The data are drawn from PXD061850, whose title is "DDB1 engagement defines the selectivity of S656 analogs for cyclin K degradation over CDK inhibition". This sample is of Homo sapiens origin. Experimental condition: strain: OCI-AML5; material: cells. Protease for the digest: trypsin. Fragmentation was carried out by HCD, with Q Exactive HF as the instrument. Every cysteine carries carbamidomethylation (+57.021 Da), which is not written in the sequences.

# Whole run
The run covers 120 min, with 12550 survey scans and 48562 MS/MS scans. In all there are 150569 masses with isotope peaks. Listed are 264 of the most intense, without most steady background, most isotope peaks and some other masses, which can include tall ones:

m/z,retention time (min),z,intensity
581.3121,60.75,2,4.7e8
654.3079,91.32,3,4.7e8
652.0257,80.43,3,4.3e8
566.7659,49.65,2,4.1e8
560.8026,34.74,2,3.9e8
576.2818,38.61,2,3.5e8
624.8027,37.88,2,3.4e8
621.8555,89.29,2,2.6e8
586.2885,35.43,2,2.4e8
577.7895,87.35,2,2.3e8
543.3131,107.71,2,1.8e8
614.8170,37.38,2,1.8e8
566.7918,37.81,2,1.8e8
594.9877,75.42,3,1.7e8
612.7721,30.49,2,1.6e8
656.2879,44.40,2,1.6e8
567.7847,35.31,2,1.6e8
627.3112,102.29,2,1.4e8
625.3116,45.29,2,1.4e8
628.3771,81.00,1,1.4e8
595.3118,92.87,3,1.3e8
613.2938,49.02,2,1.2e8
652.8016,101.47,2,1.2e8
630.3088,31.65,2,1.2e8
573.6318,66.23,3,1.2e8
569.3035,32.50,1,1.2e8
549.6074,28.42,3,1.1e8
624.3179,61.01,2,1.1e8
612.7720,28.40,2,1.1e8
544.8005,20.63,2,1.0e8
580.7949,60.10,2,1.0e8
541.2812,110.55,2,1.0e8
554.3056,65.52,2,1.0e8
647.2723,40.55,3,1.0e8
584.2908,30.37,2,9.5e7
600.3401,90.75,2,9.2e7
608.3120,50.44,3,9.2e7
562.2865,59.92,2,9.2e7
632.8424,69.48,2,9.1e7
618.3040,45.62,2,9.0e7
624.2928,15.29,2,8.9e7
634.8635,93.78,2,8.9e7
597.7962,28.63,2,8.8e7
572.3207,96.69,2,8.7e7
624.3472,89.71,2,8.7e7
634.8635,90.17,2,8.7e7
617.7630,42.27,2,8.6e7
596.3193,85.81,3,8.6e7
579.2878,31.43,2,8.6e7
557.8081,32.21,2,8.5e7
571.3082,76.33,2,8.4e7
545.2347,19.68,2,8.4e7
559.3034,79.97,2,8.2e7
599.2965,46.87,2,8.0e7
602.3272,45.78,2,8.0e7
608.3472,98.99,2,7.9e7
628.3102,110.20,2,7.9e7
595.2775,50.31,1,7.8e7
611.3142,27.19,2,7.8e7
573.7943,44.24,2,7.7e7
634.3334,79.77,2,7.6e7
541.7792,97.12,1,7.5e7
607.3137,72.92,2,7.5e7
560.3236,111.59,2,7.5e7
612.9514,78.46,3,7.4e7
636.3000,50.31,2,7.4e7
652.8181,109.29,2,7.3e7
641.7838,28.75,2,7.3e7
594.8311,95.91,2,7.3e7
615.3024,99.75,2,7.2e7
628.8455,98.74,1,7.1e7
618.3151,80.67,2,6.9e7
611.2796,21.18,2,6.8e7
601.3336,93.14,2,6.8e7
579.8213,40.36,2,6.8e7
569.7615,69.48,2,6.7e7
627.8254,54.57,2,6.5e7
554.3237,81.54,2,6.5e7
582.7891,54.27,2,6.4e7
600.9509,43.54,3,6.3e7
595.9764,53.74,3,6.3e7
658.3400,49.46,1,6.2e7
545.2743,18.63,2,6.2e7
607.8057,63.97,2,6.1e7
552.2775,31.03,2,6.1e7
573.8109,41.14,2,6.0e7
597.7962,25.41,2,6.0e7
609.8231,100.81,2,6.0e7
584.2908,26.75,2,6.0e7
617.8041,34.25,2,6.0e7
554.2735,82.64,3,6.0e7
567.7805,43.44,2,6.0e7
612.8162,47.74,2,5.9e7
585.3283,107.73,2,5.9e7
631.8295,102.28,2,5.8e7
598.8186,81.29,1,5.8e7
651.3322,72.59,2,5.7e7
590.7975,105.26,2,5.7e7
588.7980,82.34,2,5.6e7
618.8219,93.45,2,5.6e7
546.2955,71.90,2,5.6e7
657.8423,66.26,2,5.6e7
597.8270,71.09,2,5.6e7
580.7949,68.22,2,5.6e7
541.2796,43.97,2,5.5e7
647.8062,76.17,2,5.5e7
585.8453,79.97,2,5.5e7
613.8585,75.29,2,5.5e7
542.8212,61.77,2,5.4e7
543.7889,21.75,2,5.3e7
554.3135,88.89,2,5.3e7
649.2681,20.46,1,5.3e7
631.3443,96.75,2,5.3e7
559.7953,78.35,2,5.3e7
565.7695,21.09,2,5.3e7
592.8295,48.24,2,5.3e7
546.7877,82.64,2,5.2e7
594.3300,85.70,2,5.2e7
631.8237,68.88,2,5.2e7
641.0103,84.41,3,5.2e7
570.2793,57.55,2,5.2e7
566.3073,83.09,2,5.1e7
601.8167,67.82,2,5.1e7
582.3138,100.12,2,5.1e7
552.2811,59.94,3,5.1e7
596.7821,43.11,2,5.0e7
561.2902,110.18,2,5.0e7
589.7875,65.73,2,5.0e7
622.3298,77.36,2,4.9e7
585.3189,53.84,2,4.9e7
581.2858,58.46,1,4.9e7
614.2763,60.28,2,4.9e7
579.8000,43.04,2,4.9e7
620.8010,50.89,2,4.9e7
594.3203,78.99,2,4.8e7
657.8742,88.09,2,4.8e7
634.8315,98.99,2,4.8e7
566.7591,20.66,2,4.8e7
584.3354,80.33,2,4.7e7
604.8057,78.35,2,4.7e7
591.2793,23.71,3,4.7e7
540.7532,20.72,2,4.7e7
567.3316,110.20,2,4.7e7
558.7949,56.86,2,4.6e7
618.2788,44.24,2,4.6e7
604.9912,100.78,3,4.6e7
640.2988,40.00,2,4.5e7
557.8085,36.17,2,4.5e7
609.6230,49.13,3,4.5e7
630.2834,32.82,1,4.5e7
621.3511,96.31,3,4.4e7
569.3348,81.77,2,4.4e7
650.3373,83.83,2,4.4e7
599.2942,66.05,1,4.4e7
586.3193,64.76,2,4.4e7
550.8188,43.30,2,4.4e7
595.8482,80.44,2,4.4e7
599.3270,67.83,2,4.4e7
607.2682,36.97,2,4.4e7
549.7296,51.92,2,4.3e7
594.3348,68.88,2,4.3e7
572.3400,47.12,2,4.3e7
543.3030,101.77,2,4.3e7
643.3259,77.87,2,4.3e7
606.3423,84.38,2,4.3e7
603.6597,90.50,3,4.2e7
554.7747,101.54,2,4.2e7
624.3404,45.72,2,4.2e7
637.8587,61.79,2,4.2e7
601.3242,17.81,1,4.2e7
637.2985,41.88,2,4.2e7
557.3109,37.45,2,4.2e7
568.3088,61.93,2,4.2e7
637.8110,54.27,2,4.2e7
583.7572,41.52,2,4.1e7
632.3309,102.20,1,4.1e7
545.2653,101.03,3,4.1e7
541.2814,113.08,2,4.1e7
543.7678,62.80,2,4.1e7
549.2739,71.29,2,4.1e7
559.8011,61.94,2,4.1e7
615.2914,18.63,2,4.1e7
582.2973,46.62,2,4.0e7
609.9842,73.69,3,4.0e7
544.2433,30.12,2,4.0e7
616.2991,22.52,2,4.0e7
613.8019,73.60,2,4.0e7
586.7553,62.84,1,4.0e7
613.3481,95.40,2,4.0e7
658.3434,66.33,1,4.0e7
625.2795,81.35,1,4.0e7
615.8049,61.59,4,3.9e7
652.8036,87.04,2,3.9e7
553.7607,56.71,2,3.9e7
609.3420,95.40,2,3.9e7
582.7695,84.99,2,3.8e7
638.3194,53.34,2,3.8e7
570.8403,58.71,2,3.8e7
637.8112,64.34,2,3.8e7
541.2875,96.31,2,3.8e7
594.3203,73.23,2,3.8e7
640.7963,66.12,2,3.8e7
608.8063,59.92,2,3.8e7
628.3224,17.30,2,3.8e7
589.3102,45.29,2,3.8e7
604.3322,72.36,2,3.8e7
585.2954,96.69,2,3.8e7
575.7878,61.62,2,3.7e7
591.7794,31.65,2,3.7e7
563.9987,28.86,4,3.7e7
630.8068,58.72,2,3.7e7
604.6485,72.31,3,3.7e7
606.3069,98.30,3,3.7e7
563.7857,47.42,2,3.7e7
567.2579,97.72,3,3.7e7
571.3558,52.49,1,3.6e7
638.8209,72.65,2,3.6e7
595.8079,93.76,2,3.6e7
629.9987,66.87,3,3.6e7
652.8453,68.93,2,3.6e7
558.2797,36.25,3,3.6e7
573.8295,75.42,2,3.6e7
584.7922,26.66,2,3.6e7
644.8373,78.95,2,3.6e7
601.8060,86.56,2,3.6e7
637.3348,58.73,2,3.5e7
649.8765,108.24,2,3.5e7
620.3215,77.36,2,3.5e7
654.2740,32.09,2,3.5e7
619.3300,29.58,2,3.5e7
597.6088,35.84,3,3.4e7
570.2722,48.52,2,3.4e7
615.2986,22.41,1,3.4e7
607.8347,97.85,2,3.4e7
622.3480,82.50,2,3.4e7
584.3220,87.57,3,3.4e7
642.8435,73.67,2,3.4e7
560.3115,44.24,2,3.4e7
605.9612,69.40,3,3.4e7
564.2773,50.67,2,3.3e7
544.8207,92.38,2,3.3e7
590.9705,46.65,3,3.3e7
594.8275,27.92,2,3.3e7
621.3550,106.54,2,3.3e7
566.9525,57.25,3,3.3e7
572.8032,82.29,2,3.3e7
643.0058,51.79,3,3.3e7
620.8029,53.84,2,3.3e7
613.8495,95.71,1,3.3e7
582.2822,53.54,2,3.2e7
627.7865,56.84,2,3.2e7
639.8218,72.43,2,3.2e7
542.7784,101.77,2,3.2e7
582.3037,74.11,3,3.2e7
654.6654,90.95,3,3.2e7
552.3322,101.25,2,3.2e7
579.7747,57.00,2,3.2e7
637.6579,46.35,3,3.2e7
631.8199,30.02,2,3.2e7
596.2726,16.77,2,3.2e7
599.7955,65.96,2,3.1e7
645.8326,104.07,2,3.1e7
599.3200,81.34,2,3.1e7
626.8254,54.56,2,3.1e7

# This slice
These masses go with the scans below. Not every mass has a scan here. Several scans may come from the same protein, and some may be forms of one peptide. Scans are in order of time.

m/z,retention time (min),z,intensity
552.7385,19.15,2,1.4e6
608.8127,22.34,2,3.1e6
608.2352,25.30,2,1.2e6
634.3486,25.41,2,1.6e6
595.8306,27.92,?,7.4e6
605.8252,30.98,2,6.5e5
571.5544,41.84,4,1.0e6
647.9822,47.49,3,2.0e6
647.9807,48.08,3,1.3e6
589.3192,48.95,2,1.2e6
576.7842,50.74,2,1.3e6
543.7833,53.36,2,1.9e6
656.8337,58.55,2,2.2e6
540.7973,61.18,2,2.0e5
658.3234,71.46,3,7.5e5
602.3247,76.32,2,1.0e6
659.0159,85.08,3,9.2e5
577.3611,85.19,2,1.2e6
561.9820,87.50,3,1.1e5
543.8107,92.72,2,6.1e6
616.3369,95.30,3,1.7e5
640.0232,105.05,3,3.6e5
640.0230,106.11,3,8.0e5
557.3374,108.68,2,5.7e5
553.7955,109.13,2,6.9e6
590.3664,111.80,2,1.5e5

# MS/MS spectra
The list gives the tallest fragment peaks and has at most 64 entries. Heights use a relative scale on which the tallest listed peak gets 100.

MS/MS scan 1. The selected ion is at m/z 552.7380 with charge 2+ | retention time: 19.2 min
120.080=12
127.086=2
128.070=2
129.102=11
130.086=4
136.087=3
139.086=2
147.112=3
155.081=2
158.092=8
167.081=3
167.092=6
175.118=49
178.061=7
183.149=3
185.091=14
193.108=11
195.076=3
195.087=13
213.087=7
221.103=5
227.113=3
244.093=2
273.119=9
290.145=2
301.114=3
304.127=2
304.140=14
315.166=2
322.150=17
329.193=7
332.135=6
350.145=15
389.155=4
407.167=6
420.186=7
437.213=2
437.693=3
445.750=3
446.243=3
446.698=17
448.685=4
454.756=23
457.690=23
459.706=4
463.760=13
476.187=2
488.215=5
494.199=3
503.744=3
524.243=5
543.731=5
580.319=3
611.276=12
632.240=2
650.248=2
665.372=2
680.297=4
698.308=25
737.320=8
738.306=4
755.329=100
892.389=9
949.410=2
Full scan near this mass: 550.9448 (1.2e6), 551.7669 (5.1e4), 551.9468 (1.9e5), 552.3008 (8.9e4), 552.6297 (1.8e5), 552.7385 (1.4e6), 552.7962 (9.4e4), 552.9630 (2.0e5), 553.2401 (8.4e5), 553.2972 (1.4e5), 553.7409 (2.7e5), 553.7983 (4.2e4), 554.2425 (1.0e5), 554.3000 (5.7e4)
Rank 1: (+26)-EGHGSSSFDR
Match probability: 0.90
Labelled peaks:
  755.329 y7
  175.118 y1
  698.308 y6
  322.150 a3
  446.698 y8 2+
  350.145 b3
  185.091 a2
  195.087 int GH
  611.276 y5
  120.080 imm. F
  273.119 y2-NH3
  892.389 y8
  158.092 y1-NH3
  737.320 y7-H2O
  213.087 b2
  420.186 y3-NH3
  407.167 b4
  332.135 b3-H2O
  167.092 int GH-CO
  524.243 y4
  543.731 p-H2O 2+
  738.306 y7-NH3
  389.155 b4-H2O
  680.297 y6-H2O
  437.693 y8-H2O 2+
  494.199 b5
  195.076 b2-H2O
  650.248 b7-H2O
  290.145 y2
  437.213 y3
  476.187 b5-H2O
  949.410 y9
  128.070 a1

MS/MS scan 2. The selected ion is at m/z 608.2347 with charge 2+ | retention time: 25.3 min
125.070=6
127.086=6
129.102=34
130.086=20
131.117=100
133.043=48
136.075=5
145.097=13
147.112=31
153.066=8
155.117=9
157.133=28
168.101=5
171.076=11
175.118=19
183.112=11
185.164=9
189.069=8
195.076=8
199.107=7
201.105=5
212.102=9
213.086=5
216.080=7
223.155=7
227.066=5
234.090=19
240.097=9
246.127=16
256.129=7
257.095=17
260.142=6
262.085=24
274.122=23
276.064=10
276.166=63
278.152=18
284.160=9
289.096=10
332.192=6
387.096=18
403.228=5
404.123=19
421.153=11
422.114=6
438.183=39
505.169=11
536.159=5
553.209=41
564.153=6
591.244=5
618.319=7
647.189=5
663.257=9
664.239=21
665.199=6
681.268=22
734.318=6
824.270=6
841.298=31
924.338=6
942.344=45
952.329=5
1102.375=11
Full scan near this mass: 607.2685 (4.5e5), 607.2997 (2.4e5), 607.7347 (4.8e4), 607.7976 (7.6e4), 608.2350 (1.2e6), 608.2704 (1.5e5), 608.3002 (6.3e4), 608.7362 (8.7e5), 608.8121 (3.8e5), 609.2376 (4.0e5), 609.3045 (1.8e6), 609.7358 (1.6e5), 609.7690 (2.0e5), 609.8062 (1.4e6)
Rank 1: LCTCQDCMK
Match probability: 0.99
Labelled peaks:
  133.043 imm. C(cam)
  942.344 y7
  553.209 y4
  438.183 y3
  129.102 y1-H2O
  841.298 y6
  147.112 y1
  274.122 b2
  681.268 y5
  664.239 y5-NH3
  130.086 y1-NH3
  404.123 int CQD
  278.152 y2
  246.127 a2
  1102.375 y8
  505.169 int TCQD
  421.153 y6 2+
  663.257 b5
  824.270 y6-NH3
  564.153 int CQDC
  422.114 int CTC
  260.142 y2-H2O
  924.338 y7-H2O

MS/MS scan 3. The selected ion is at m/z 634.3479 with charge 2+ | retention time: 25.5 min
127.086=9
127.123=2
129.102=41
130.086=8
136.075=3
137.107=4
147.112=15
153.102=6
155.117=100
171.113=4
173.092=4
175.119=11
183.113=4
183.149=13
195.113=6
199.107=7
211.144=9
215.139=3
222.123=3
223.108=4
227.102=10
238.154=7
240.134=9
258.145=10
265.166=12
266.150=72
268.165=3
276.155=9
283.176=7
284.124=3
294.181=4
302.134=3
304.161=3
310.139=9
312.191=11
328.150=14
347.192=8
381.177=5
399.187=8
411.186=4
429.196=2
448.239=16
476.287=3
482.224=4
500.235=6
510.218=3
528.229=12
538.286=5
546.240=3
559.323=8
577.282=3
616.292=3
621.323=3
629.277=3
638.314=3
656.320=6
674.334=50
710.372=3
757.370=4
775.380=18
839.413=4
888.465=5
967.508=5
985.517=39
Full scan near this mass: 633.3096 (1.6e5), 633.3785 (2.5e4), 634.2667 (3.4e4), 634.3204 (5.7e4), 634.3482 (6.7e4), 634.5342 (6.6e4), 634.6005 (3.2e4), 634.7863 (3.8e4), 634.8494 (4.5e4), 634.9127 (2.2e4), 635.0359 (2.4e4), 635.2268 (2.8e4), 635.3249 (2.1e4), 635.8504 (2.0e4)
Rank 1: (+26)-QKPITPETAEK
Match probability: 0.60
Close rivals: something else, 0.40
Labelled peaks:
  266.150 b2-NH3
  674.334 y6
  129.102 y1-H2O
  985.517 y9
  775.380 y7
  448.239 y4
  147.112 y1
  328.150 int TPE
  183.149 int PI-CO
  265.166 b2-H2O
  528.229 int PETAE
  312.191 int PIT
  258.145 y2-H2O
  227.102 int PE
  127.086 a1
  276.155 y2
  310.139 int TPE-H2O
  211.144 int PI
  130.086 y1-NH3
  399.187 int PETA
  347.192 y3
  199.107 int TP
  283.176 b2
  656.320 y6-H2O
  538.286 int PITPE
  967.508 y9-H2O
  888.465 y8
  171.113 int TP-CO
  757.370 y7-H2O
  294.181 int PIT-H2O
  173.092 int TA
  302.134 int ETA
  577.282 y5
  284.124 int ETA-H2O
  215.139 int IT
  476.287 b4-NH3
  429.196 int TPET

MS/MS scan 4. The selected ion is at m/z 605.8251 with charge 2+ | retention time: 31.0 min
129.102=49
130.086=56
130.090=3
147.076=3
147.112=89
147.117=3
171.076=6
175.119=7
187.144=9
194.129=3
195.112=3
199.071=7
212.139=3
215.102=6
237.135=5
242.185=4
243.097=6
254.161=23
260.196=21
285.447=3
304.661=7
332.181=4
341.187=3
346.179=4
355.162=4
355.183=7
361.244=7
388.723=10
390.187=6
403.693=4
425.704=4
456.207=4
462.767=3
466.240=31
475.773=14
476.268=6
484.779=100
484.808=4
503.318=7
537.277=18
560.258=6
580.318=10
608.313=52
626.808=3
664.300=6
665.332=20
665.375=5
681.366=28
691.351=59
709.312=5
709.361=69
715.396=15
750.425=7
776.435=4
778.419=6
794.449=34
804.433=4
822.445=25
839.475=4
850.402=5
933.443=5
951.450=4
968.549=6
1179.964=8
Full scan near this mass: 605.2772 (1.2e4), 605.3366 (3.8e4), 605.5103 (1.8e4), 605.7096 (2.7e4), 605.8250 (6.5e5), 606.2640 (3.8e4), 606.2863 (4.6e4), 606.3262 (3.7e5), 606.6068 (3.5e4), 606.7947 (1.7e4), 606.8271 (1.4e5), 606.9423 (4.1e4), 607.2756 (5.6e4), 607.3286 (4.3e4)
Rank 1: (+26)-TDPRPDAATIK
Match probability: 0.85
Close rivals: something else, 0.15
Labelled peaks:
  484.779 y9 2+
  147.112 y1
  130.086 y1-NH3
  608.313 int PRPDAA
  129.102 y1-H2O
  466.240 int DPRP
  260.196 y2
  537.277 int PRPDA
  715.396 y7
  475.773 y9-H2O 2+
  361.244 y3
  503.318 y5
  968.549 y9
  243.097 b2
  215.102 a2
  476.268 y9-NH3 2+
  390.187 b7 2+
  933.443 b9-H2O
  850.402 b8
  456.207 int PDAAT
  951.450 b9
  355.162 int PDAA
  425.704 b8 2+
  242.185 y2-H2O

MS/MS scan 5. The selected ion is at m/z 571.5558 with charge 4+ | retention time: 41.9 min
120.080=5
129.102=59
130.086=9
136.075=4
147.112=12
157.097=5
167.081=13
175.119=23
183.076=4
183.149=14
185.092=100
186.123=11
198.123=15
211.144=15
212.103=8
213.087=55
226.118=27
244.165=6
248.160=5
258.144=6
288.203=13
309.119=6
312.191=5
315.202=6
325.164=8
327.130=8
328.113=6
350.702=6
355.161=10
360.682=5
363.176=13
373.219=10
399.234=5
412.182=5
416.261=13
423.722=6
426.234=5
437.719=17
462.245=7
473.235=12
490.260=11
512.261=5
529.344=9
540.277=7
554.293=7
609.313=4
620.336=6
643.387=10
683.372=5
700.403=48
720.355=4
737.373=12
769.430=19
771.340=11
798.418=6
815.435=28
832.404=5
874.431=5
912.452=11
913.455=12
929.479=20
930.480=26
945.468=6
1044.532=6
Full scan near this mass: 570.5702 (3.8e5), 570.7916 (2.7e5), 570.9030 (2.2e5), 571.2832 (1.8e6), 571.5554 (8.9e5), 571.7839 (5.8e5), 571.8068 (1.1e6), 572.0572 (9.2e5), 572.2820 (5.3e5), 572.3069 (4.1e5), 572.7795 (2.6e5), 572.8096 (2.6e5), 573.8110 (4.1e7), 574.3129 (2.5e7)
Rank 1: (+26)-AQHVFQHAVPQEGKPITNQK
Match probability: 0.85
Close rivals: something else, 0.15
Labelled peaks:
  129.102 y1-H2O
  700.403 y6
  226.118 b2
  437.719 b7 2+
  198.123 a2
  363.176 b3
  147.112 y1
  473.235 b8 2+
  737.373 b6
  490.260 y4
  355.161 int PQE
  130.086 y1-NH3
  462.245 b4
  540.277 int PQEGK
  554.293 int PITNQ
  1044.532 b9
  945.468 b8
  350.702 y6 2+
  258.144 y2-NH3
  620.336 y11 2+
  412.182 int PQEG
  426.234 int PITN
  312.191 int PIT
  874.431 b7
  683.372 y6-NH3
  120.080 imm. F
  512.261 int QHVF
  609.313 b5

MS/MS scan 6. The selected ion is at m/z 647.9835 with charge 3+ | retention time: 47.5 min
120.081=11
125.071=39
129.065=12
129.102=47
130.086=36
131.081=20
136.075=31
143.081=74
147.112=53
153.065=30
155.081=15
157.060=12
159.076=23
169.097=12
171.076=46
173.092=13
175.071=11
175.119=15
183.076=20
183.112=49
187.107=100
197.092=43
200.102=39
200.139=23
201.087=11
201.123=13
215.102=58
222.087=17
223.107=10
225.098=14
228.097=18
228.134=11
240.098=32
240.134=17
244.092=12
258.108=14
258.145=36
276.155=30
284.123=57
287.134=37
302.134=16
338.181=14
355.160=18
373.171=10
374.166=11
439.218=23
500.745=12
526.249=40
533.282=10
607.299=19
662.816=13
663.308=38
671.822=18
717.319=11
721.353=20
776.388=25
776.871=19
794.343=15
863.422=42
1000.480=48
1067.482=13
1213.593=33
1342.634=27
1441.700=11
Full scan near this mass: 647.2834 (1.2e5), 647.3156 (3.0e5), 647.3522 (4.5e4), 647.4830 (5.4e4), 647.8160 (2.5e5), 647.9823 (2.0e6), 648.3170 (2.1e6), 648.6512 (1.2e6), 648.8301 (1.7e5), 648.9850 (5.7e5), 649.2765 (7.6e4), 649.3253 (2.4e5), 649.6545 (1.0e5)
Rank 1: (+26)-TSSAQVEGGVHSLHSYEK
Match probability: 0.90
Labelled peaks:
  187.107 a2
  215.102 b2
  284.123 b3-H2O
  147.112 y1
  183.112 int SL-H2O
  1000.480 y8
  129.102 y1-H2O
  197.092 b2-H2O
  863.422 y7
  526.249 y4
  200.102 int AQ
  663.308 y5
  287.134 int SAQ
  258.145 y2-H2O
  130.086 y1-NH3
  1213.593 y11
  136.075 imm. Y
  276.155 y2
  1342.634 y12
  776.388 y6
  159.076 int SA
  439.218 y3
  200.139 int QV-CO
  721.353 y13 2+
  131.081 int SA-CO
  607.299 y11 2+
  776.871 y14-NH3 2+
  671.822 y12 2+
  355.160 b4-H2O
  302.134 b3
  338.181 int HSL
  225.098 int HS
  201.123 int SL
  662.816 y12-H2O 2+
  244.092 int EGG
  500.745 y8 2+
  157.060 int SS-H2O
  374.166 int SSAQ
  175.071 int SS
  1441.700 y13
  228.134 int QV
  373.171 b4

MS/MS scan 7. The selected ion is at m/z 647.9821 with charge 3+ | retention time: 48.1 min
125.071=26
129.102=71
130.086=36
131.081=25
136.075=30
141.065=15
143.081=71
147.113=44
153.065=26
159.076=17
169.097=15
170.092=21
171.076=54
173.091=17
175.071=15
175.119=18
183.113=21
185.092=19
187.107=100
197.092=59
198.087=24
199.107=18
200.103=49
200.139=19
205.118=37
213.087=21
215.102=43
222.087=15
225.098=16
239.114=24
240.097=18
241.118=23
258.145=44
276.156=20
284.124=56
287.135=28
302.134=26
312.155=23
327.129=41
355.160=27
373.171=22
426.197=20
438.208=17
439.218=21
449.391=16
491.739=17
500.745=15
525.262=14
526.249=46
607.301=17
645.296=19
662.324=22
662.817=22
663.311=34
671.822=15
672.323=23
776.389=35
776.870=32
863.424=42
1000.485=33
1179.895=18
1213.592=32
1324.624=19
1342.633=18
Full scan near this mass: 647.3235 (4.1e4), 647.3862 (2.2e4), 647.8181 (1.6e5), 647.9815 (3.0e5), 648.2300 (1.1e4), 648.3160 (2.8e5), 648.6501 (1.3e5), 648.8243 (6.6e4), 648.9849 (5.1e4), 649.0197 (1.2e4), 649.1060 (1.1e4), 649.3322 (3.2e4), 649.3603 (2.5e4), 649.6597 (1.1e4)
The same precursor as scan 6. Shared peaks include that scan's y6, y7, y8, y8 2+, y11, y11 2+, y12 and y12 2+.
Rank 1: (+26)-TSSAQVEGGVHSLHSYEK
Match probability: 0.90
Labelled peaks:
  187.107 a2
  129.102 y1-H2O
  197.092 b2-H2O
  284.124 b3-H2O
  200.103 int AQ
  526.249 y4
  147.113 y1
  258.145 y2-H2O
  215.102 b2
  863.424 y7
  130.086 y1-NH3
  776.389 y6
  663.311 y5
  1000.485 y8
  1213.592 y11
  776.870 y14-NH3 2+
  136.075 imm. Y
  287.135 int SAQ
  355.160 b4-H2O
  302.134 b3
  131.081 int SA-CO
  672.323 y12 2+ isotope
  662.817 y12-H2O 2+
  373.171 b4
  439.218 y3
  276.156 y2
  1324.624 y12-H2O
  645.296 y5-H2O
  1342.633 y12
  491.739 y8-H2O 2+
  159.076 int SA
  607.301 y11 2+
  225.098 int HS
  671.822 y12 2+
  500.745 y8 2+
  141.065 int SA-H2O
  175.071 int SS

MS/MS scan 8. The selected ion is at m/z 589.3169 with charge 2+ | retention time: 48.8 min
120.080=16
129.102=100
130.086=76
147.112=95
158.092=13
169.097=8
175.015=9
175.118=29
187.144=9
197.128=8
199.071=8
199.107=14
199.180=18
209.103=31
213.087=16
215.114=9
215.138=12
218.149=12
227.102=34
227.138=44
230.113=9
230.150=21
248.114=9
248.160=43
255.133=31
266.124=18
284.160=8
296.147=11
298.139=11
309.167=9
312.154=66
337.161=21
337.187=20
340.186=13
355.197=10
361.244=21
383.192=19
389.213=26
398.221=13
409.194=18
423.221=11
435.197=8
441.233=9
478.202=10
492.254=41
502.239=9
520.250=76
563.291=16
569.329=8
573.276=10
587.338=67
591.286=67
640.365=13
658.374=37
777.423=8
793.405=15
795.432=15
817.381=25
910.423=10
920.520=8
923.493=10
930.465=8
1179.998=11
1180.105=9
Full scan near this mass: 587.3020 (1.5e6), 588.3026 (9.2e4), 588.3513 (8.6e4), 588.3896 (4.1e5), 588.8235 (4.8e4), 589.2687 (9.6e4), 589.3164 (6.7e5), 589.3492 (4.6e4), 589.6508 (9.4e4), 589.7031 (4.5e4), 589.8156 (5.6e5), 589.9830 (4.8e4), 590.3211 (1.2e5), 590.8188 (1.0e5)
Rank 1: (+26)-LDGAHAPELTK
Match probability: 0.90
Labelled peaks:
  129.102 y1-H2O
  147.112 y1
  520.250 b5
  130.086 y1-NH3
  591.286 b6
  587.338 y5
  312.154 b3
  227.138 a2
  248.160 y2
  492.254 a5
  658.374 y6
  227.102 int PE
  255.133 b2
  209.103 int AH
  389.213 y7-H2O 2+
  817.381 b8
  361.244 y3
  230.150 y2-H2O
  337.161 int GAHA
  383.192 b4
  409.194 b8 2+
  266.124 int GAH
  563.291 a6
  795.432 y7
  199.107 int PE-CO
  398.221 y7 2+
  640.365 y6-H2O
  340.186 int PEL
  215.138 int LT
  296.147 b6 2+
  298.139 int APE
  573.276 b6-H2O
  355.197 a4
  923.493 y9
  441.233 int PELT
  502.239 b5-H2O
  187.144 int LT-CO
  169.097 int AP
  435.197 int HAPE
  197.128 int LT-H2O
  930.465 b9
  569.329 y5-H2O
  284.160 a3
  777.423 y7-H2O

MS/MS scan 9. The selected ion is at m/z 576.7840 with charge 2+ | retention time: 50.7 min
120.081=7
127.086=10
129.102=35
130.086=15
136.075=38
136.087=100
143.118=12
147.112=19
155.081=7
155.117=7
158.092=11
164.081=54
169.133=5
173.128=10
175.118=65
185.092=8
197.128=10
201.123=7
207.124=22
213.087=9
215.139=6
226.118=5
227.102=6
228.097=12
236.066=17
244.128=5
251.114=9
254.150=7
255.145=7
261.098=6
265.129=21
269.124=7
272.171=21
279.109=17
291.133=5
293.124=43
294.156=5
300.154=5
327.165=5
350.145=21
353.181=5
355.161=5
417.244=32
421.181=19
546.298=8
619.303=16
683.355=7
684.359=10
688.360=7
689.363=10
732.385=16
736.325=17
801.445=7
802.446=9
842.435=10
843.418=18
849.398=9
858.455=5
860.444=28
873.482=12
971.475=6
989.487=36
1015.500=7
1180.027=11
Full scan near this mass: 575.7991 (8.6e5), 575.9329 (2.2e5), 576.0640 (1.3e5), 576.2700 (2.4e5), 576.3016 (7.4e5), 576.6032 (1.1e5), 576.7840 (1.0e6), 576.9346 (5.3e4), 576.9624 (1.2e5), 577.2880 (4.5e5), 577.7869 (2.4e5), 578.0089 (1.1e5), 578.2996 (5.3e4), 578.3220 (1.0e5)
Rank 1: (+26)-HEQISDLER
Match probability: 0.85
Close rivals: something else, 0.15
Labelled peaks:
  136.087 a1
  175.118 y1
  164.081 b1
  293.124 b2
  989.487 y8
  417.244 y3
  860.444 y7
  265.129 a2
  421.181 b3
  843.418 y7-NH3
  736.325 b6
  619.303 y5
  732.385 y6
  158.092 y1-NH3
  842.435 y7-H2O
  173.128 int IS-CO
  201.123 int IS
  971.475 y8-H2O

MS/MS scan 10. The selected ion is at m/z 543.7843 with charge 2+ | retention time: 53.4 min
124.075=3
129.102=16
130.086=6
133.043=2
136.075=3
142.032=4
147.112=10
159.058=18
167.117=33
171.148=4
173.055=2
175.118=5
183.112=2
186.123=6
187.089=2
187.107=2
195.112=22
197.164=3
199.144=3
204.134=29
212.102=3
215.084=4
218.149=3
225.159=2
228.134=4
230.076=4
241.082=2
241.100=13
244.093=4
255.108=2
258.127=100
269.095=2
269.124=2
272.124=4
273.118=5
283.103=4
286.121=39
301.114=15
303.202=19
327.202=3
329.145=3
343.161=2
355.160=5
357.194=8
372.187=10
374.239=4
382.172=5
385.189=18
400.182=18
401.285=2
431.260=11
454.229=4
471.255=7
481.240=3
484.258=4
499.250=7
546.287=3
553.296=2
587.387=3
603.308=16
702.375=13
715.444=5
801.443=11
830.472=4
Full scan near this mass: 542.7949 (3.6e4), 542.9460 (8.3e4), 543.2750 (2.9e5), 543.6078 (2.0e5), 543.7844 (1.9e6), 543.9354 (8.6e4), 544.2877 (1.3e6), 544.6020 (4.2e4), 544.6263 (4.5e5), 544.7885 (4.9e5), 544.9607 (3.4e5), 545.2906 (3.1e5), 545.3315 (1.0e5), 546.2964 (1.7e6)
Rank 1: (+26)-CVVVGDGAVGK
Match probability: 0.85
Close rivals: something else, 0.15
Labelled peaks:
  258.127 a2
  286.121 b2
  204.134 y2
  303.202 y3
  159.058 a1
  385.189 b3
  129.102 y1-H2O
  603.308 y7
  301.114 int GDGA
  702.375 y8
  431.260 y5
  801.443 y9
  147.112 y1
  357.194 a3
  186.123 y2-H2O
  130.086 y1-NH3
  228.134 int GAV
  244.093 int DGA
  171.148 int VV-CO
  374.239 y4
  484.258 b4
  272.124 int VGD
  230.076 int GDG
  199.144 int VV
  329.145 int VGDG
  546.287 y6
  133.043 imm. C(cam)
  173.055 int GD
  187.107 y2-NH3
  343.161 int DGAV

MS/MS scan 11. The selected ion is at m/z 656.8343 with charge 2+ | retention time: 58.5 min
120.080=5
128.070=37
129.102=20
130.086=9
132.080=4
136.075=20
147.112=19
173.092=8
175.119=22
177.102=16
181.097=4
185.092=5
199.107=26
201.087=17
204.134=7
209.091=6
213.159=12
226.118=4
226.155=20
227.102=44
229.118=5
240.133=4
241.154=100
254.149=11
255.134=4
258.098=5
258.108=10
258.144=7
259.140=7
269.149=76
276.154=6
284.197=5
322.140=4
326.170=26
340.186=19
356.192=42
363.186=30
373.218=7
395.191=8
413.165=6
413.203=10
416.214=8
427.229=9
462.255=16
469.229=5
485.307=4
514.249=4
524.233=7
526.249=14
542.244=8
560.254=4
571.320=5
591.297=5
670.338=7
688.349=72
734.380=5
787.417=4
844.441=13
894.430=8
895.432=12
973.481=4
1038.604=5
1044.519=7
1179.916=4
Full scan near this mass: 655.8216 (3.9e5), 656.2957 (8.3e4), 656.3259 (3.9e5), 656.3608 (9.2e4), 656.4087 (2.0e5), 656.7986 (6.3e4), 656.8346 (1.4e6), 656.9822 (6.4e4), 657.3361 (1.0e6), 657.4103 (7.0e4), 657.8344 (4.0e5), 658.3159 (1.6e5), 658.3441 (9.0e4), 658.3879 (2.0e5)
Rank 1: (+26)-LEAEGVPEVSEK
Match probability: 0.90
Labelled peaks:
  241.154 a2
  269.149 b2
  688.349 y6
  227.102 int PE
  363.186 y3
  199.107 int PE-CO
  326.170 int VPE
  129.102 y1-H2O
  147.112 y1
  340.186 b3
  201.087 int EA
  462.255 y4
  526.249 b5
  844.441 y8
  254.149 int GVP
  258.108 int AEG
  413.203 int PEVS
  130.086 y1-NH3
  542.244 int PEVSE
  173.092 int EA-CO
  1044.519 y10
  670.338 y6-H2O
  258.144 y2-H2O
  276.154 y2
  209.091 int PE-H2O
  469.229 b4
  591.297 y5
  229.118 int EV
  514.249 y10-NH3 2+
  787.417 y7
  973.481 y9

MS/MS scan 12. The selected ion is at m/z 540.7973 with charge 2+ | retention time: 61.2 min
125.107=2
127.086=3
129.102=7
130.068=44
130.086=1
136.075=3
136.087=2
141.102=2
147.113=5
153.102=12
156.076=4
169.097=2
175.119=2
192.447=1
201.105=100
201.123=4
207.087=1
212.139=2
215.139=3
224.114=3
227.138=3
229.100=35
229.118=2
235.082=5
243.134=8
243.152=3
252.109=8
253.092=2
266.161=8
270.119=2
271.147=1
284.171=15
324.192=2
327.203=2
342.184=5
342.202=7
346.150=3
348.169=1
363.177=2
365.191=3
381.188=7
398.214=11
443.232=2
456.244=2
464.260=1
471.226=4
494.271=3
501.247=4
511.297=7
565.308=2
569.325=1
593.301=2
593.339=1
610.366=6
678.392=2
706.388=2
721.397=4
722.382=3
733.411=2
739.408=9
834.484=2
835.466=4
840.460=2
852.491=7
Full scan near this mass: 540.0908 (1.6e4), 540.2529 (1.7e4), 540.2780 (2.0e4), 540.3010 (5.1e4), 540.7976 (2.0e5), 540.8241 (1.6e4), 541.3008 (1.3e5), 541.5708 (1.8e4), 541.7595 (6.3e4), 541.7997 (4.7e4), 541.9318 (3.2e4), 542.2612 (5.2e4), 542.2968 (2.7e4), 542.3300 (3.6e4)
Rank 1: (+26)-AMIEVINHK
Match probability: 0.90
Labelled peaks:
  201.105 a2
  229.100 b2
  284.171 y2
  398.214 y3
  739.408 y6
  243.134 int IE
  252.109 int NH
  266.161 y2-H2O
  381.188 y3-NH3
  852.491 y7
  511.297 y4
  342.202 int IEV
  129.102 y1-H2O
  610.366 y5
  342.184 b3
  147.113 y1
  471.226 b4
  835.466 y7-NH3
  721.397 y6-H2O
  201.123 int EV-CO
  494.271 y4-NH3
  722.382 y6-NH3
  224.114 int NH-CO
  215.139 int IE-CO
  365.191 int INH
  324.192 int IEV-H2O
  229.118 int EV
  443.232 a4
  834.484 y7-H2O
  456.244 int EVIN
  327.203 int VIN
  130.086 y1-NH3
  464.260 int VINH
  593.339 y5-NH3

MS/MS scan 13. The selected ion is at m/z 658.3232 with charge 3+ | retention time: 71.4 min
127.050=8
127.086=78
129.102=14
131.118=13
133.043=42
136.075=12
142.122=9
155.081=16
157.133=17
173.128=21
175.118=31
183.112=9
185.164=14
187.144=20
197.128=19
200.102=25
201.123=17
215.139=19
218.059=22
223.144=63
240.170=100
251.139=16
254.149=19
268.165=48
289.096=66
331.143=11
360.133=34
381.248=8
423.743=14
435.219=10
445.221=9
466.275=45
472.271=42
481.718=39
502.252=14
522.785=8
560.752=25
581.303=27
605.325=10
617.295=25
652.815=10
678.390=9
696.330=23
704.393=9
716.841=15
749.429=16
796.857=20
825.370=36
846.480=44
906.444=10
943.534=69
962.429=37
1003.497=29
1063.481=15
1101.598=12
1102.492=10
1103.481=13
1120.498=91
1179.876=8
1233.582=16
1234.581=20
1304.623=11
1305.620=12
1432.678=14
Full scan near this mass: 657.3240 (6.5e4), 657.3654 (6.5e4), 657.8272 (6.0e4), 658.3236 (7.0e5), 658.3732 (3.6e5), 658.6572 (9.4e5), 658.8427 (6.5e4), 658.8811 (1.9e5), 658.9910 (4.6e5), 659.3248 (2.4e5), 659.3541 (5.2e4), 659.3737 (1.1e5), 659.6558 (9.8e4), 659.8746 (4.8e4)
Rank 1: (+26)-QLLCGAAIGTHEDDKYR
Match probability: 0.90
Labelled peaks:
  240.170 a2
  1120.498 y9
  127.086 a1
  289.096 int CGA
  268.165 b2
  466.275 y3
  133.043 imm. C(cam)
  481.718 y7 2+
  962.429 y7
  825.370 y6
  360.133 int CGAA
  175.118 y1
  581.303 y4
  560.752 y9 2+
  200.102 int GAA
  617.295 y10 2+
  696.330 y5
  218.059 int CG
  796.857 y14 2+
  1234.581 y10 isotope
  251.139 b2-NH3
  155.081 b1
  1233.582 y10
  1063.481 y8
  716.841 y13 2+
  1432.678 y13
  1103.481 y9-NH3
  136.075 imm. Y
  1305.620 y11 isotope
  1304.623 y11
  331.143 int LCG
  652.815 y11 2+
  1102.492 y9-H2O
  381.248 b3

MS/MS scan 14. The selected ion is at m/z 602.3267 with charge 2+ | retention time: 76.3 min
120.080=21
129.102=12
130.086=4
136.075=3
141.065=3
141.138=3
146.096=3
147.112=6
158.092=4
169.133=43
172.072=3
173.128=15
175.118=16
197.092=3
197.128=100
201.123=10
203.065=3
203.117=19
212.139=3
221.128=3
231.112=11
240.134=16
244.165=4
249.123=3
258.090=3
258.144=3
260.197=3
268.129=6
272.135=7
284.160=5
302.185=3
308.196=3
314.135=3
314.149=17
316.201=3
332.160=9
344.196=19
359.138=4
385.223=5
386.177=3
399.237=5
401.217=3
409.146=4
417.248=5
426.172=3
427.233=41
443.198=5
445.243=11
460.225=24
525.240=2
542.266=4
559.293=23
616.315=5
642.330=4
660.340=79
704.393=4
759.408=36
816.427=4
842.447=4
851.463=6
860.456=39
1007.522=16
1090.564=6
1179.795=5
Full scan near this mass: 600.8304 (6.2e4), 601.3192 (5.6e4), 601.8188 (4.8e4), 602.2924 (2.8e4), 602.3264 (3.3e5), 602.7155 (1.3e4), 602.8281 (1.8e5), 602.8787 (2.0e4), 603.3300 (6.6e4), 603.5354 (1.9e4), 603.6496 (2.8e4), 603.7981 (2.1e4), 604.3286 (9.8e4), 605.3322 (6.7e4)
Rank 1: (+26)-LGFTVTVGNNR
Match probability: 0.80
Close rivals: something else, 0.20
Labelled peaks:
  197.128 b2
  660.340 y6
  169.133 a2
  427.233 b4-H2O
  860.456 y8
  759.408 y7
  460.225 y4
  559.293 y5
  120.080 imm. F
  344.196 b3
  240.134 int TVG-H2O
  1007.522 y9
  175.118 y1
  173.128 int TV-CO
  445.243 b4
  231.112 int FT-H2O
  201.123 int TV
  272.135 y2-NH3
  443.198 y4-NH3
  417.248 a4
  158.092 y1-NH3
  542.266 y5-NH3
  842.447 y8-H2O
  642.330 y6-H2O
  386.177 y3-NH3
  249.123 int FT
  221.128 int FT-CO
  316.201 a3
  172.072 int GN
  258.144 int TVG

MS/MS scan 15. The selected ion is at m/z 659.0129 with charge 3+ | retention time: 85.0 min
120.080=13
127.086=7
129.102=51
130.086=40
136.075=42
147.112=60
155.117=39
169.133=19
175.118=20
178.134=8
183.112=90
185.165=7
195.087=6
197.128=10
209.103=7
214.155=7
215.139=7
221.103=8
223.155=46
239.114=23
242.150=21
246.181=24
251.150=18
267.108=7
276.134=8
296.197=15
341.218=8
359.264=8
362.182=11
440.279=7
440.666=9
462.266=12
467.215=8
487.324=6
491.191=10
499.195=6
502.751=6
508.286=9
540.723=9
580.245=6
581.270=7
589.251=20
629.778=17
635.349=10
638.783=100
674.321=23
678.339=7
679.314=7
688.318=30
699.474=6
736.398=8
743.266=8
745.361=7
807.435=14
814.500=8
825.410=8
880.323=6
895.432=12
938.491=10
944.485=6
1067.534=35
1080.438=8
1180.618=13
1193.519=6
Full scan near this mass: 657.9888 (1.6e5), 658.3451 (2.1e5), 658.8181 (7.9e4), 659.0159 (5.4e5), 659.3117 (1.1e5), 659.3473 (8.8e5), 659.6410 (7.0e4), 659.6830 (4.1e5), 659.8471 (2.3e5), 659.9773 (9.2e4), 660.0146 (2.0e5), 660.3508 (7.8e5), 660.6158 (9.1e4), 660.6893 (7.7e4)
Rank 1: (+26)-VGLTHTMEHEDVIQIVK
Match probability: 0.85
Close rivals: something else, 0.15
Labelled peaks:
  638.783 b11 2+
  183.112 b2
  147.112 y1
  129.102 y1-H2O
  130.086 y1-NH3
  155.117 a2
  688.318 b12 2+
  246.181 y2
  239.114 int TH
  242.150 int IQ
  629.778 b11-H2O 2+
  296.197 b3
  895.432 b8
  197.128 int LT-H2O
  635.349 b6
  341.218 int VIQ
  221.103 int TH-H2O
  814.500 y7
  359.264 y3
  267.108 int EH
  215.139 int LT
  581.270 b10 2+
  214.155 int IQ-CO
  679.314 b12-H2O 2+
  487.324 y4
  699.474 y6
  499.195 int HTME

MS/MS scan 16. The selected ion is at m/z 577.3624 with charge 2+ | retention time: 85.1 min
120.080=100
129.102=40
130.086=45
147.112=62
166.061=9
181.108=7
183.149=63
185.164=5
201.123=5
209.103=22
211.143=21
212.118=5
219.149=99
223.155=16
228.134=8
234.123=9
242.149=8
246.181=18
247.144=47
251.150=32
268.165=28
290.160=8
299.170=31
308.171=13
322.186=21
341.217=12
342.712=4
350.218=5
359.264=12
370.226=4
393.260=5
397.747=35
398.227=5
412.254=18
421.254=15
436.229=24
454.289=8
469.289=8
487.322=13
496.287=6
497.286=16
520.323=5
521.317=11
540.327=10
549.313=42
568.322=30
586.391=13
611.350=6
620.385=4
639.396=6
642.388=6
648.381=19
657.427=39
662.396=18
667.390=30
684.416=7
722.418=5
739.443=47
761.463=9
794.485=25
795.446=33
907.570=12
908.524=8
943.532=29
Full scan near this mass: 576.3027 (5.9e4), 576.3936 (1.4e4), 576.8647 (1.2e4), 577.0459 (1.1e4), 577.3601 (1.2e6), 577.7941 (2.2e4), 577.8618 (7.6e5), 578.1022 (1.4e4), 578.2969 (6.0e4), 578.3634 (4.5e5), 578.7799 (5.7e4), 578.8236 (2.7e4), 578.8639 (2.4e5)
Rank 1: FVLHAVQLVK
Match probability: 0.90
Labelled peaks:
  120.080 imm. F
  219.149 a2
  147.112 y1
  247.144 b2
  130.086 y1-NH3
  129.102 y1-H2O
  657.427 y6
  397.747 y7 2+
  795.446 b7
  251.150 int LH
  299.170 int AVQ
  667.390 b6
  568.322 b5
  794.485 y7
  436.229 int HAVQ
  209.103 int HA
  322.186 int LHA
  412.254 int AVQL
  246.181 y2
  223.155 int LH-CO
  497.286 b4
  421.254 int VLHA
  308.171 int HAV
  586.391 y5
  487.322 y4
  359.264 y3
  341.217 int VQL
  907.570 y8
  540.327 a5
  469.289 a4
  228.134 int VQ
  908.524 b8
  454.289 y8 2+
  242.149 int QL
  181.108 int HA-CO
  639.396 a6
  398.227 b7 2+
  350.218 int VLH

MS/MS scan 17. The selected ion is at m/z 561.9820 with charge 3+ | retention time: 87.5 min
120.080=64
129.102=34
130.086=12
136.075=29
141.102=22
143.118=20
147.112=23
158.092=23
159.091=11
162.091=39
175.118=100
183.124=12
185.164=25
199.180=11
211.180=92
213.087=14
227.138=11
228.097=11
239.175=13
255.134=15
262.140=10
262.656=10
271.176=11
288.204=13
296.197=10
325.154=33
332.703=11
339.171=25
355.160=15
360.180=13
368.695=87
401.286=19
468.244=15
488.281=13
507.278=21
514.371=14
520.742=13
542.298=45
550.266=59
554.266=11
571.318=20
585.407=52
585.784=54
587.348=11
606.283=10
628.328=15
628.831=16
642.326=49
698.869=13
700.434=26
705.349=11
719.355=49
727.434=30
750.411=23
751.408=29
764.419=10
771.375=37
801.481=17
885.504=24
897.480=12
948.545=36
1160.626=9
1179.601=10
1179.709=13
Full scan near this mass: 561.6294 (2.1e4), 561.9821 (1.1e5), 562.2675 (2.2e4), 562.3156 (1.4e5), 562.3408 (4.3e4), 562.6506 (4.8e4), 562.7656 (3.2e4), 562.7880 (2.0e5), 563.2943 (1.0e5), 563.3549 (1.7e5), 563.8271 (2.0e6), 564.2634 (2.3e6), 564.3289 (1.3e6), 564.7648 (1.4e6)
Rank 1: (+26)-RGQRPDFTDAIILR
Match probability: 0.90
Labelled peaks:
  175.118 y1
  368.695 b6 2+
  120.080 imm. F
  550.266 b9 2+
  585.784 b10 2+
  585.407 y5
  642.326 b11 2+
  719.355 b6-NH3
  948.545 y8
  751.408 y13 2+
  700.434 y6
  158.092 y1-NH3
  507.278 b4-NH3
  401.286 y3
  801.481 y7
  213.087 int PD
  514.371 y4
  288.204 y2
  360.180 b6-NH3 2+
  698.869 b12 2+
  183.124 b1
  271.176 y2-NH3
  262.656 b4 2+
  1160.626 y10

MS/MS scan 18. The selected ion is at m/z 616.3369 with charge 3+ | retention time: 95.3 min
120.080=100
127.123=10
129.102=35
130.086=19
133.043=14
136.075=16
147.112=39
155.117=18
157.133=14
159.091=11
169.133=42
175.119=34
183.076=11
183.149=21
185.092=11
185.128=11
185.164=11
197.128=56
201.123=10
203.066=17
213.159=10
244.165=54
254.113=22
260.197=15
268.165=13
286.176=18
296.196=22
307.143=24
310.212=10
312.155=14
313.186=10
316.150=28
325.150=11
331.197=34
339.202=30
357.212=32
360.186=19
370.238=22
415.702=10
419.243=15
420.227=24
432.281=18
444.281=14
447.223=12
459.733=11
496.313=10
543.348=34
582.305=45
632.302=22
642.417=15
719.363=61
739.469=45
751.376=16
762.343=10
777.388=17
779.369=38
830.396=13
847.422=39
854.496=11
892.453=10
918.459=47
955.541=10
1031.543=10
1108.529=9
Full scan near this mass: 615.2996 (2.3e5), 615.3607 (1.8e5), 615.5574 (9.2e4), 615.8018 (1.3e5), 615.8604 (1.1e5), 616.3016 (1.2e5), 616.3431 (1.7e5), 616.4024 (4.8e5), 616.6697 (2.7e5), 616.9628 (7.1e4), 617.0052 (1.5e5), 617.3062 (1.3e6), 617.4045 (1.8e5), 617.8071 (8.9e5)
Rank 1: (+26)-KYEQGFITDPVVLSPK
Match probability: 0.90
Labelled peaks:
  120.080 imm. F
  244.165 y2
  739.469 y7
  147.112 y1
  779.369 b6
  129.102 y1-H2O
  543.348 y5
  331.197 y3
  296.196 int PVV
  370.238 y7 2+
  632.302 b5
  130.086 y1-NH3
  155.117 b1
  136.075 imm. Y
  751.376 a6
  419.243 y8-NH3 2+
  642.417 y6
  312.155 int DPV
  444.281 y4
  447.223 b3
  854.496 y8
  127.123 a1
  955.541 y9
  762.343 b6-NH3
  892.453 b7
  496.313 int PVVLS
  313.186 y3-H2O
  1108.529 b9

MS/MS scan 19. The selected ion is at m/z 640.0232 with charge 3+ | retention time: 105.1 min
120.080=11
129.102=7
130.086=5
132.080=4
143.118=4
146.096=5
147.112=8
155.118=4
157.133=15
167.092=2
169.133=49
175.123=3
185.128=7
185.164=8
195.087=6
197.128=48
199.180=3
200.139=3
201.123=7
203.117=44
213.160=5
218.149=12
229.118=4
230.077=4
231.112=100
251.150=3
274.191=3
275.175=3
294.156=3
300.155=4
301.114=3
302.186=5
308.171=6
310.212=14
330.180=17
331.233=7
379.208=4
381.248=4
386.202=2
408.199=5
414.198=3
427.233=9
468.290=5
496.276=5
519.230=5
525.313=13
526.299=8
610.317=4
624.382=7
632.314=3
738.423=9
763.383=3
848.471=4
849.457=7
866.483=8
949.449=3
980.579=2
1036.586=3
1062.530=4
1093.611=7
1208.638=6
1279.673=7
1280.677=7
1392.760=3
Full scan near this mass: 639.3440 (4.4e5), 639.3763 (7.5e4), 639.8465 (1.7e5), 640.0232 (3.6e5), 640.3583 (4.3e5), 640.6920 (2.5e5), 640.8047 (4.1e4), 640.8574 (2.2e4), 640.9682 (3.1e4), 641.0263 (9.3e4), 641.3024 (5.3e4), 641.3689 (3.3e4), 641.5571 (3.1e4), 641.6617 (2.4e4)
Rank 1: (+26)-FGVPVIADGGIQNVGHIAK
Match probability: 0.90
Labelled peaks:
  231.112 b2
  169.133 int VP-CO
  197.128 int VP
  203.117 a2
  330.180 b3
  157.133 int IA-CO
  310.212 int PVI
  525.313 y5
  218.149 y2
  120.080 imm. F
  738.423 y7
  427.233 b4
  147.112 y1
  185.164 int VI-CO
  526.299 b5
  866.483 y8
  849.457 y8-NH3
  1280.677 y13 isotope
  129.102 y1-H2O
  185.128 int IA
  1279.673 y13
  201.123 y2-NH3
  1093.611 y11
  331.233 y3
  624.382 y6
  308.171 int GHI
  195.087 int GH
  1208.638 y12
  496.276 int PVIAD
  146.096 a1
  302.186 a3
  213.160 int VI
  408.199 int NVGH
  130.086 y1-NH3
  468.290 y4
  230.077 int DGG
  381.248 int PVIA
  300.155 int IAD
  379.208 int GHIA
  294.156 int VGH
  251.150 int HI
  1392.760 y14
  1036.586 y10
  301.114 int ADGG
  200.139 y2-H2O
  167.092 int GH-CO

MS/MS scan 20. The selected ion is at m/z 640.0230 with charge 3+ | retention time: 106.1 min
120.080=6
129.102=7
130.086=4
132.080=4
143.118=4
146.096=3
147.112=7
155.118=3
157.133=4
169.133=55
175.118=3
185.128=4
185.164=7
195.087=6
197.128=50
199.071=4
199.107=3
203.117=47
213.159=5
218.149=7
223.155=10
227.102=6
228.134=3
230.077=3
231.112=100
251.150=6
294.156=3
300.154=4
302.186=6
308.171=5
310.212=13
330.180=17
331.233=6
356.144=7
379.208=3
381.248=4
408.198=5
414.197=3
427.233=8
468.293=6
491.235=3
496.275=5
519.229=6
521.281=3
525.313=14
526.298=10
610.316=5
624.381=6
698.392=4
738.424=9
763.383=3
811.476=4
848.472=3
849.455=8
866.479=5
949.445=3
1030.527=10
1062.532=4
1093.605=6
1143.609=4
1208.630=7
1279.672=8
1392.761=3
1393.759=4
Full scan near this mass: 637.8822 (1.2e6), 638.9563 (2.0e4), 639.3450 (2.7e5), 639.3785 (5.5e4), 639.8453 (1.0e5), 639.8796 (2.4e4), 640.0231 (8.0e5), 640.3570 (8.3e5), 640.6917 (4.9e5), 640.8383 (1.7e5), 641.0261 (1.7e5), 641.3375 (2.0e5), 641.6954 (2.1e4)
Same precursor as scan 19. The peaks in common include that scan's y5, y6, y7, y8, y11, y12, y13 and y14.
Rank 1: (+26)-FGVPVIADGGIQNVGHIAK
Match probability: 0.90
Labelled peaks:
  231.112 b2
  169.133 int VP-CO
  197.128 int VP
  203.117 a2
  330.180 b3
  525.313 y5
  310.212 int PVI
  223.155 int HI-CO
  526.298 b5
  738.424 y7
  849.455 y8-NH3
  1279.672 y13
  427.233 b4
  147.112 y1
  185.164 int VI-CO
  129.102 y1-H2O
  1208.630 y12
  218.149 y2
  120.080 imm. F
  302.186 a3
  195.087 int GH
  624.381 y6
  251.150 int HI
  468.293 y4
  1093.605 y11
  331.233 y3
  308.171 int GHI
  496.275 int PVIAD
  866.479 y8
  408.198 int NVGH
  213.159 int VI
  130.086 y1-NH3
  381.248 int PVIA
  185.128 int IA
  300.154 int IAD
  157.133 int IA-CO
  1393.759 y14 isotope
  379.208 int GHIA
  294.156 int VGH
  230.077 int DGG
  1392.761 y14
  228.134 int GGI
  146.096 a1

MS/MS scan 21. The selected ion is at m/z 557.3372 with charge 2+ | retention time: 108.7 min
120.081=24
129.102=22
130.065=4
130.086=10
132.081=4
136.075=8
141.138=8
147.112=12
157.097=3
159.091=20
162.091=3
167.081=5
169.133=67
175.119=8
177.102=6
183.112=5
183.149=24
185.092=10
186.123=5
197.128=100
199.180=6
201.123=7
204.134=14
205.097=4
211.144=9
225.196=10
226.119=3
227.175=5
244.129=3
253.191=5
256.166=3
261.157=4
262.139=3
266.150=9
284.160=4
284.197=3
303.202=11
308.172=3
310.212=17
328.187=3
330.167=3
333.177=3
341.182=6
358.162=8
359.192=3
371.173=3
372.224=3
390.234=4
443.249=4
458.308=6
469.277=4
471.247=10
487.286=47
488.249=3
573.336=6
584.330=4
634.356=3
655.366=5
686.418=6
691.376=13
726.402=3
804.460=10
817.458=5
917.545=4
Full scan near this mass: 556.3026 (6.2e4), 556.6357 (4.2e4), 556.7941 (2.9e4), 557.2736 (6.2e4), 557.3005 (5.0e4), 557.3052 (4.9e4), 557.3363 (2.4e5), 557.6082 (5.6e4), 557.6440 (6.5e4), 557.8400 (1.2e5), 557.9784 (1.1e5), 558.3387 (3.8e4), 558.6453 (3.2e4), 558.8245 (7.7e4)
Rank 1: (+26)-VALIGFPSVGK
Match probability: 0.85
Close rivals: something else, 0.15
Labelled peaks:
  197.128 b2
  169.133 a2
  487.286 y5
  120.081 imm. F
  129.102 y1-H2O
  310.212 b3
  204.134 y2
  691.376 y7
  147.112 y1
  303.202 y3
  804.460 y8
  185.092 int PS
  130.086 y1-NH3
  266.150 int PSV-H2O
  177.102 int GF-CO
  199.180 int LI-CO
  341.182 int PSVG
  167.081 int PS-H2O
  186.123 y2-H2O
  227.175 int LI
  205.097 int GF
  917.545 y9
  390.234 y4
  469.277 y5-H2O
  284.160 int PSV
  634.356 y6
  226.119 int SVG-H2O
  372.224 y4-H2O
  244.129 int SVG
  284.197 int LIG
  157.097 int VG

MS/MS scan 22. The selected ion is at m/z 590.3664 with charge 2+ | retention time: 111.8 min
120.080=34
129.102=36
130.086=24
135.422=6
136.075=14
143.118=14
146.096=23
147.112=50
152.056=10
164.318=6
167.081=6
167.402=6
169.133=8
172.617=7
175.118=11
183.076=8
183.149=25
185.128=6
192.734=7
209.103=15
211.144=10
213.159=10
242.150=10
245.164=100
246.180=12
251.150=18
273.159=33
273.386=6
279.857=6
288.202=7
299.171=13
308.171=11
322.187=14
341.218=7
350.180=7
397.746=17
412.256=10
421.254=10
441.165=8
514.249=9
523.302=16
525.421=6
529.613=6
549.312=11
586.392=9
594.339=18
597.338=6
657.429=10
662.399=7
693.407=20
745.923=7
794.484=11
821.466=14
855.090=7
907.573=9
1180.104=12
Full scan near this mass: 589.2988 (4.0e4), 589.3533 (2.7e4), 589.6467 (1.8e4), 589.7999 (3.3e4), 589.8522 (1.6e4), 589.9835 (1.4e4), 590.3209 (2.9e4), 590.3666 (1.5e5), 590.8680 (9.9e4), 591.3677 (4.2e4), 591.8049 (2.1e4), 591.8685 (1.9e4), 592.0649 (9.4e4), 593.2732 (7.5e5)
Relative to scan 16, the neutral mass is about 26.01 Da heavier. Recurring here: that scan's y1, y2, y5, y6, y7, y7 2+ and y8. Shifted by that mass: that scan's b2 to 273.159, b4 to 523.302, b5 to 594.339, b6 to 693.407, b7 to 821.466.
Rank 1: (+26)-FVLHAVQLVK
Match probability: 0.85
Close rivals: something else, 0.15
Labelled peaks:
  245.164 a2
  147.112 y1
  129.102 y1-H2O
  120.080 imm. F
  273.159 b2
  130.086 y1-NH3
  146.096 a1
  693.407 b6
  251.150 int LH
  594.339 b5
  397.746 y7 2+
  523.302 b4
  209.103 int HA
  821.466 b7
  322.187 int LHA
  299.171 int AVQ
  246.180 y2
  794.484 y7
  308.171 int HAV
  657.429 y6
  421.254 int VLHA
  242.150 int QL
  412.256 int AVQL
  213.159 int VL
  907.573 y8
  586.392 y5
  341.218 int VQL

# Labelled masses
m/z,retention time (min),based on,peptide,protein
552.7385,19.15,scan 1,(+26)-EGHGSSSFDR,PRPF38B
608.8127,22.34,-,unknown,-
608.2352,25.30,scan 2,LCTCQDCMK,UBR7
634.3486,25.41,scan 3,(+26)-QKPITPETAEK (uncertain),"CDC42, if the peptide is right"
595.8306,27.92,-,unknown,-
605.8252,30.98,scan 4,(+26)-TDPRPDAATIK,TPP2
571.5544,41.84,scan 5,(+26)-AQHVFQHAVPQEGKPITNQK,BLMH
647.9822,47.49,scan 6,(+26)-TSSAQVEGGVHSLHSYEK,IMPDH2
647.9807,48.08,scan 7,(+26)-TSSAQVEGGVHSLHSYEK,IMPDH2
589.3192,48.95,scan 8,(+26)-LDGAHAPELTK,GLRX3
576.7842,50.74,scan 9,(+26)-HEQISDLER,TPP2
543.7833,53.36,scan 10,(+26)-CVVVGDGAVGK,CDC42 (or a close relative)
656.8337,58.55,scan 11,(+26)-LEAEGVPEVSEK,GLRX3
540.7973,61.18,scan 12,(+26)-AMIEVINHK,TPP2
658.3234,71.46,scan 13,(+26)-QLLCGAAIGTHEDDKYR,IMPDH2
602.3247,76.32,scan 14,(+26)-LGFTVTVGNNR (uncertain),"TPP2, if the peptide is right"
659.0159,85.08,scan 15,(+26)-VGLTHTMEHEDVIQIVK,DRG2
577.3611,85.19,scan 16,FVLHAVQLVK,TPP2
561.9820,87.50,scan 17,(+26)-RGQRPDFTDAIILR,DRG2
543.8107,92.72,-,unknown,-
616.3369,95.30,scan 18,(+26)-KYEQGFITDPVVLSPK,IMPDH2
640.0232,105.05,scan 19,(+26)-FGVPVIADGGIQNVGHIAK,IMPDH2
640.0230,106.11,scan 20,(+26)-FGVPVIADGGIQNVGHIAK,IMPDH2
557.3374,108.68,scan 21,(+26)-VALIGFPSVGK,DRG2
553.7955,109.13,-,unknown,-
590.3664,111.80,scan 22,(+26)-FVLHAVQLVK,TPP2

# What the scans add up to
- Scans 4, 9, 12, 16 and 22: 4 peptides of Tripeptidyl-peptidase 2 (TPP2, P29144). These scans cover residues 313-321, 688-697, 894-902 and 1100-1110 of its 1249 residues. Scan 14 may belong here too.
- Scans 6, 7, 13, 18, 19 and 20: 4 peptides of Inosine-5'-monophosphate dehydrogenase 2 (IMPDH2, P12268). These scans cover residues 109-124, 243-259, 357-375 and 494-511 of its 514 residues.
- Scans 8 and 11: 2 peptides of Glutaredoxin-3 (GLRX3, O76003). These scans cover residues 68-79 and 100-110 of its 335 residues.
- Scans 15, 17 and 21: 3 peptides of Developmentally-regulated GTP-binding protein 2 (DRG2, P55039). These scans cover residues 65-75, 297-310 and 347-363 of its 364 residues.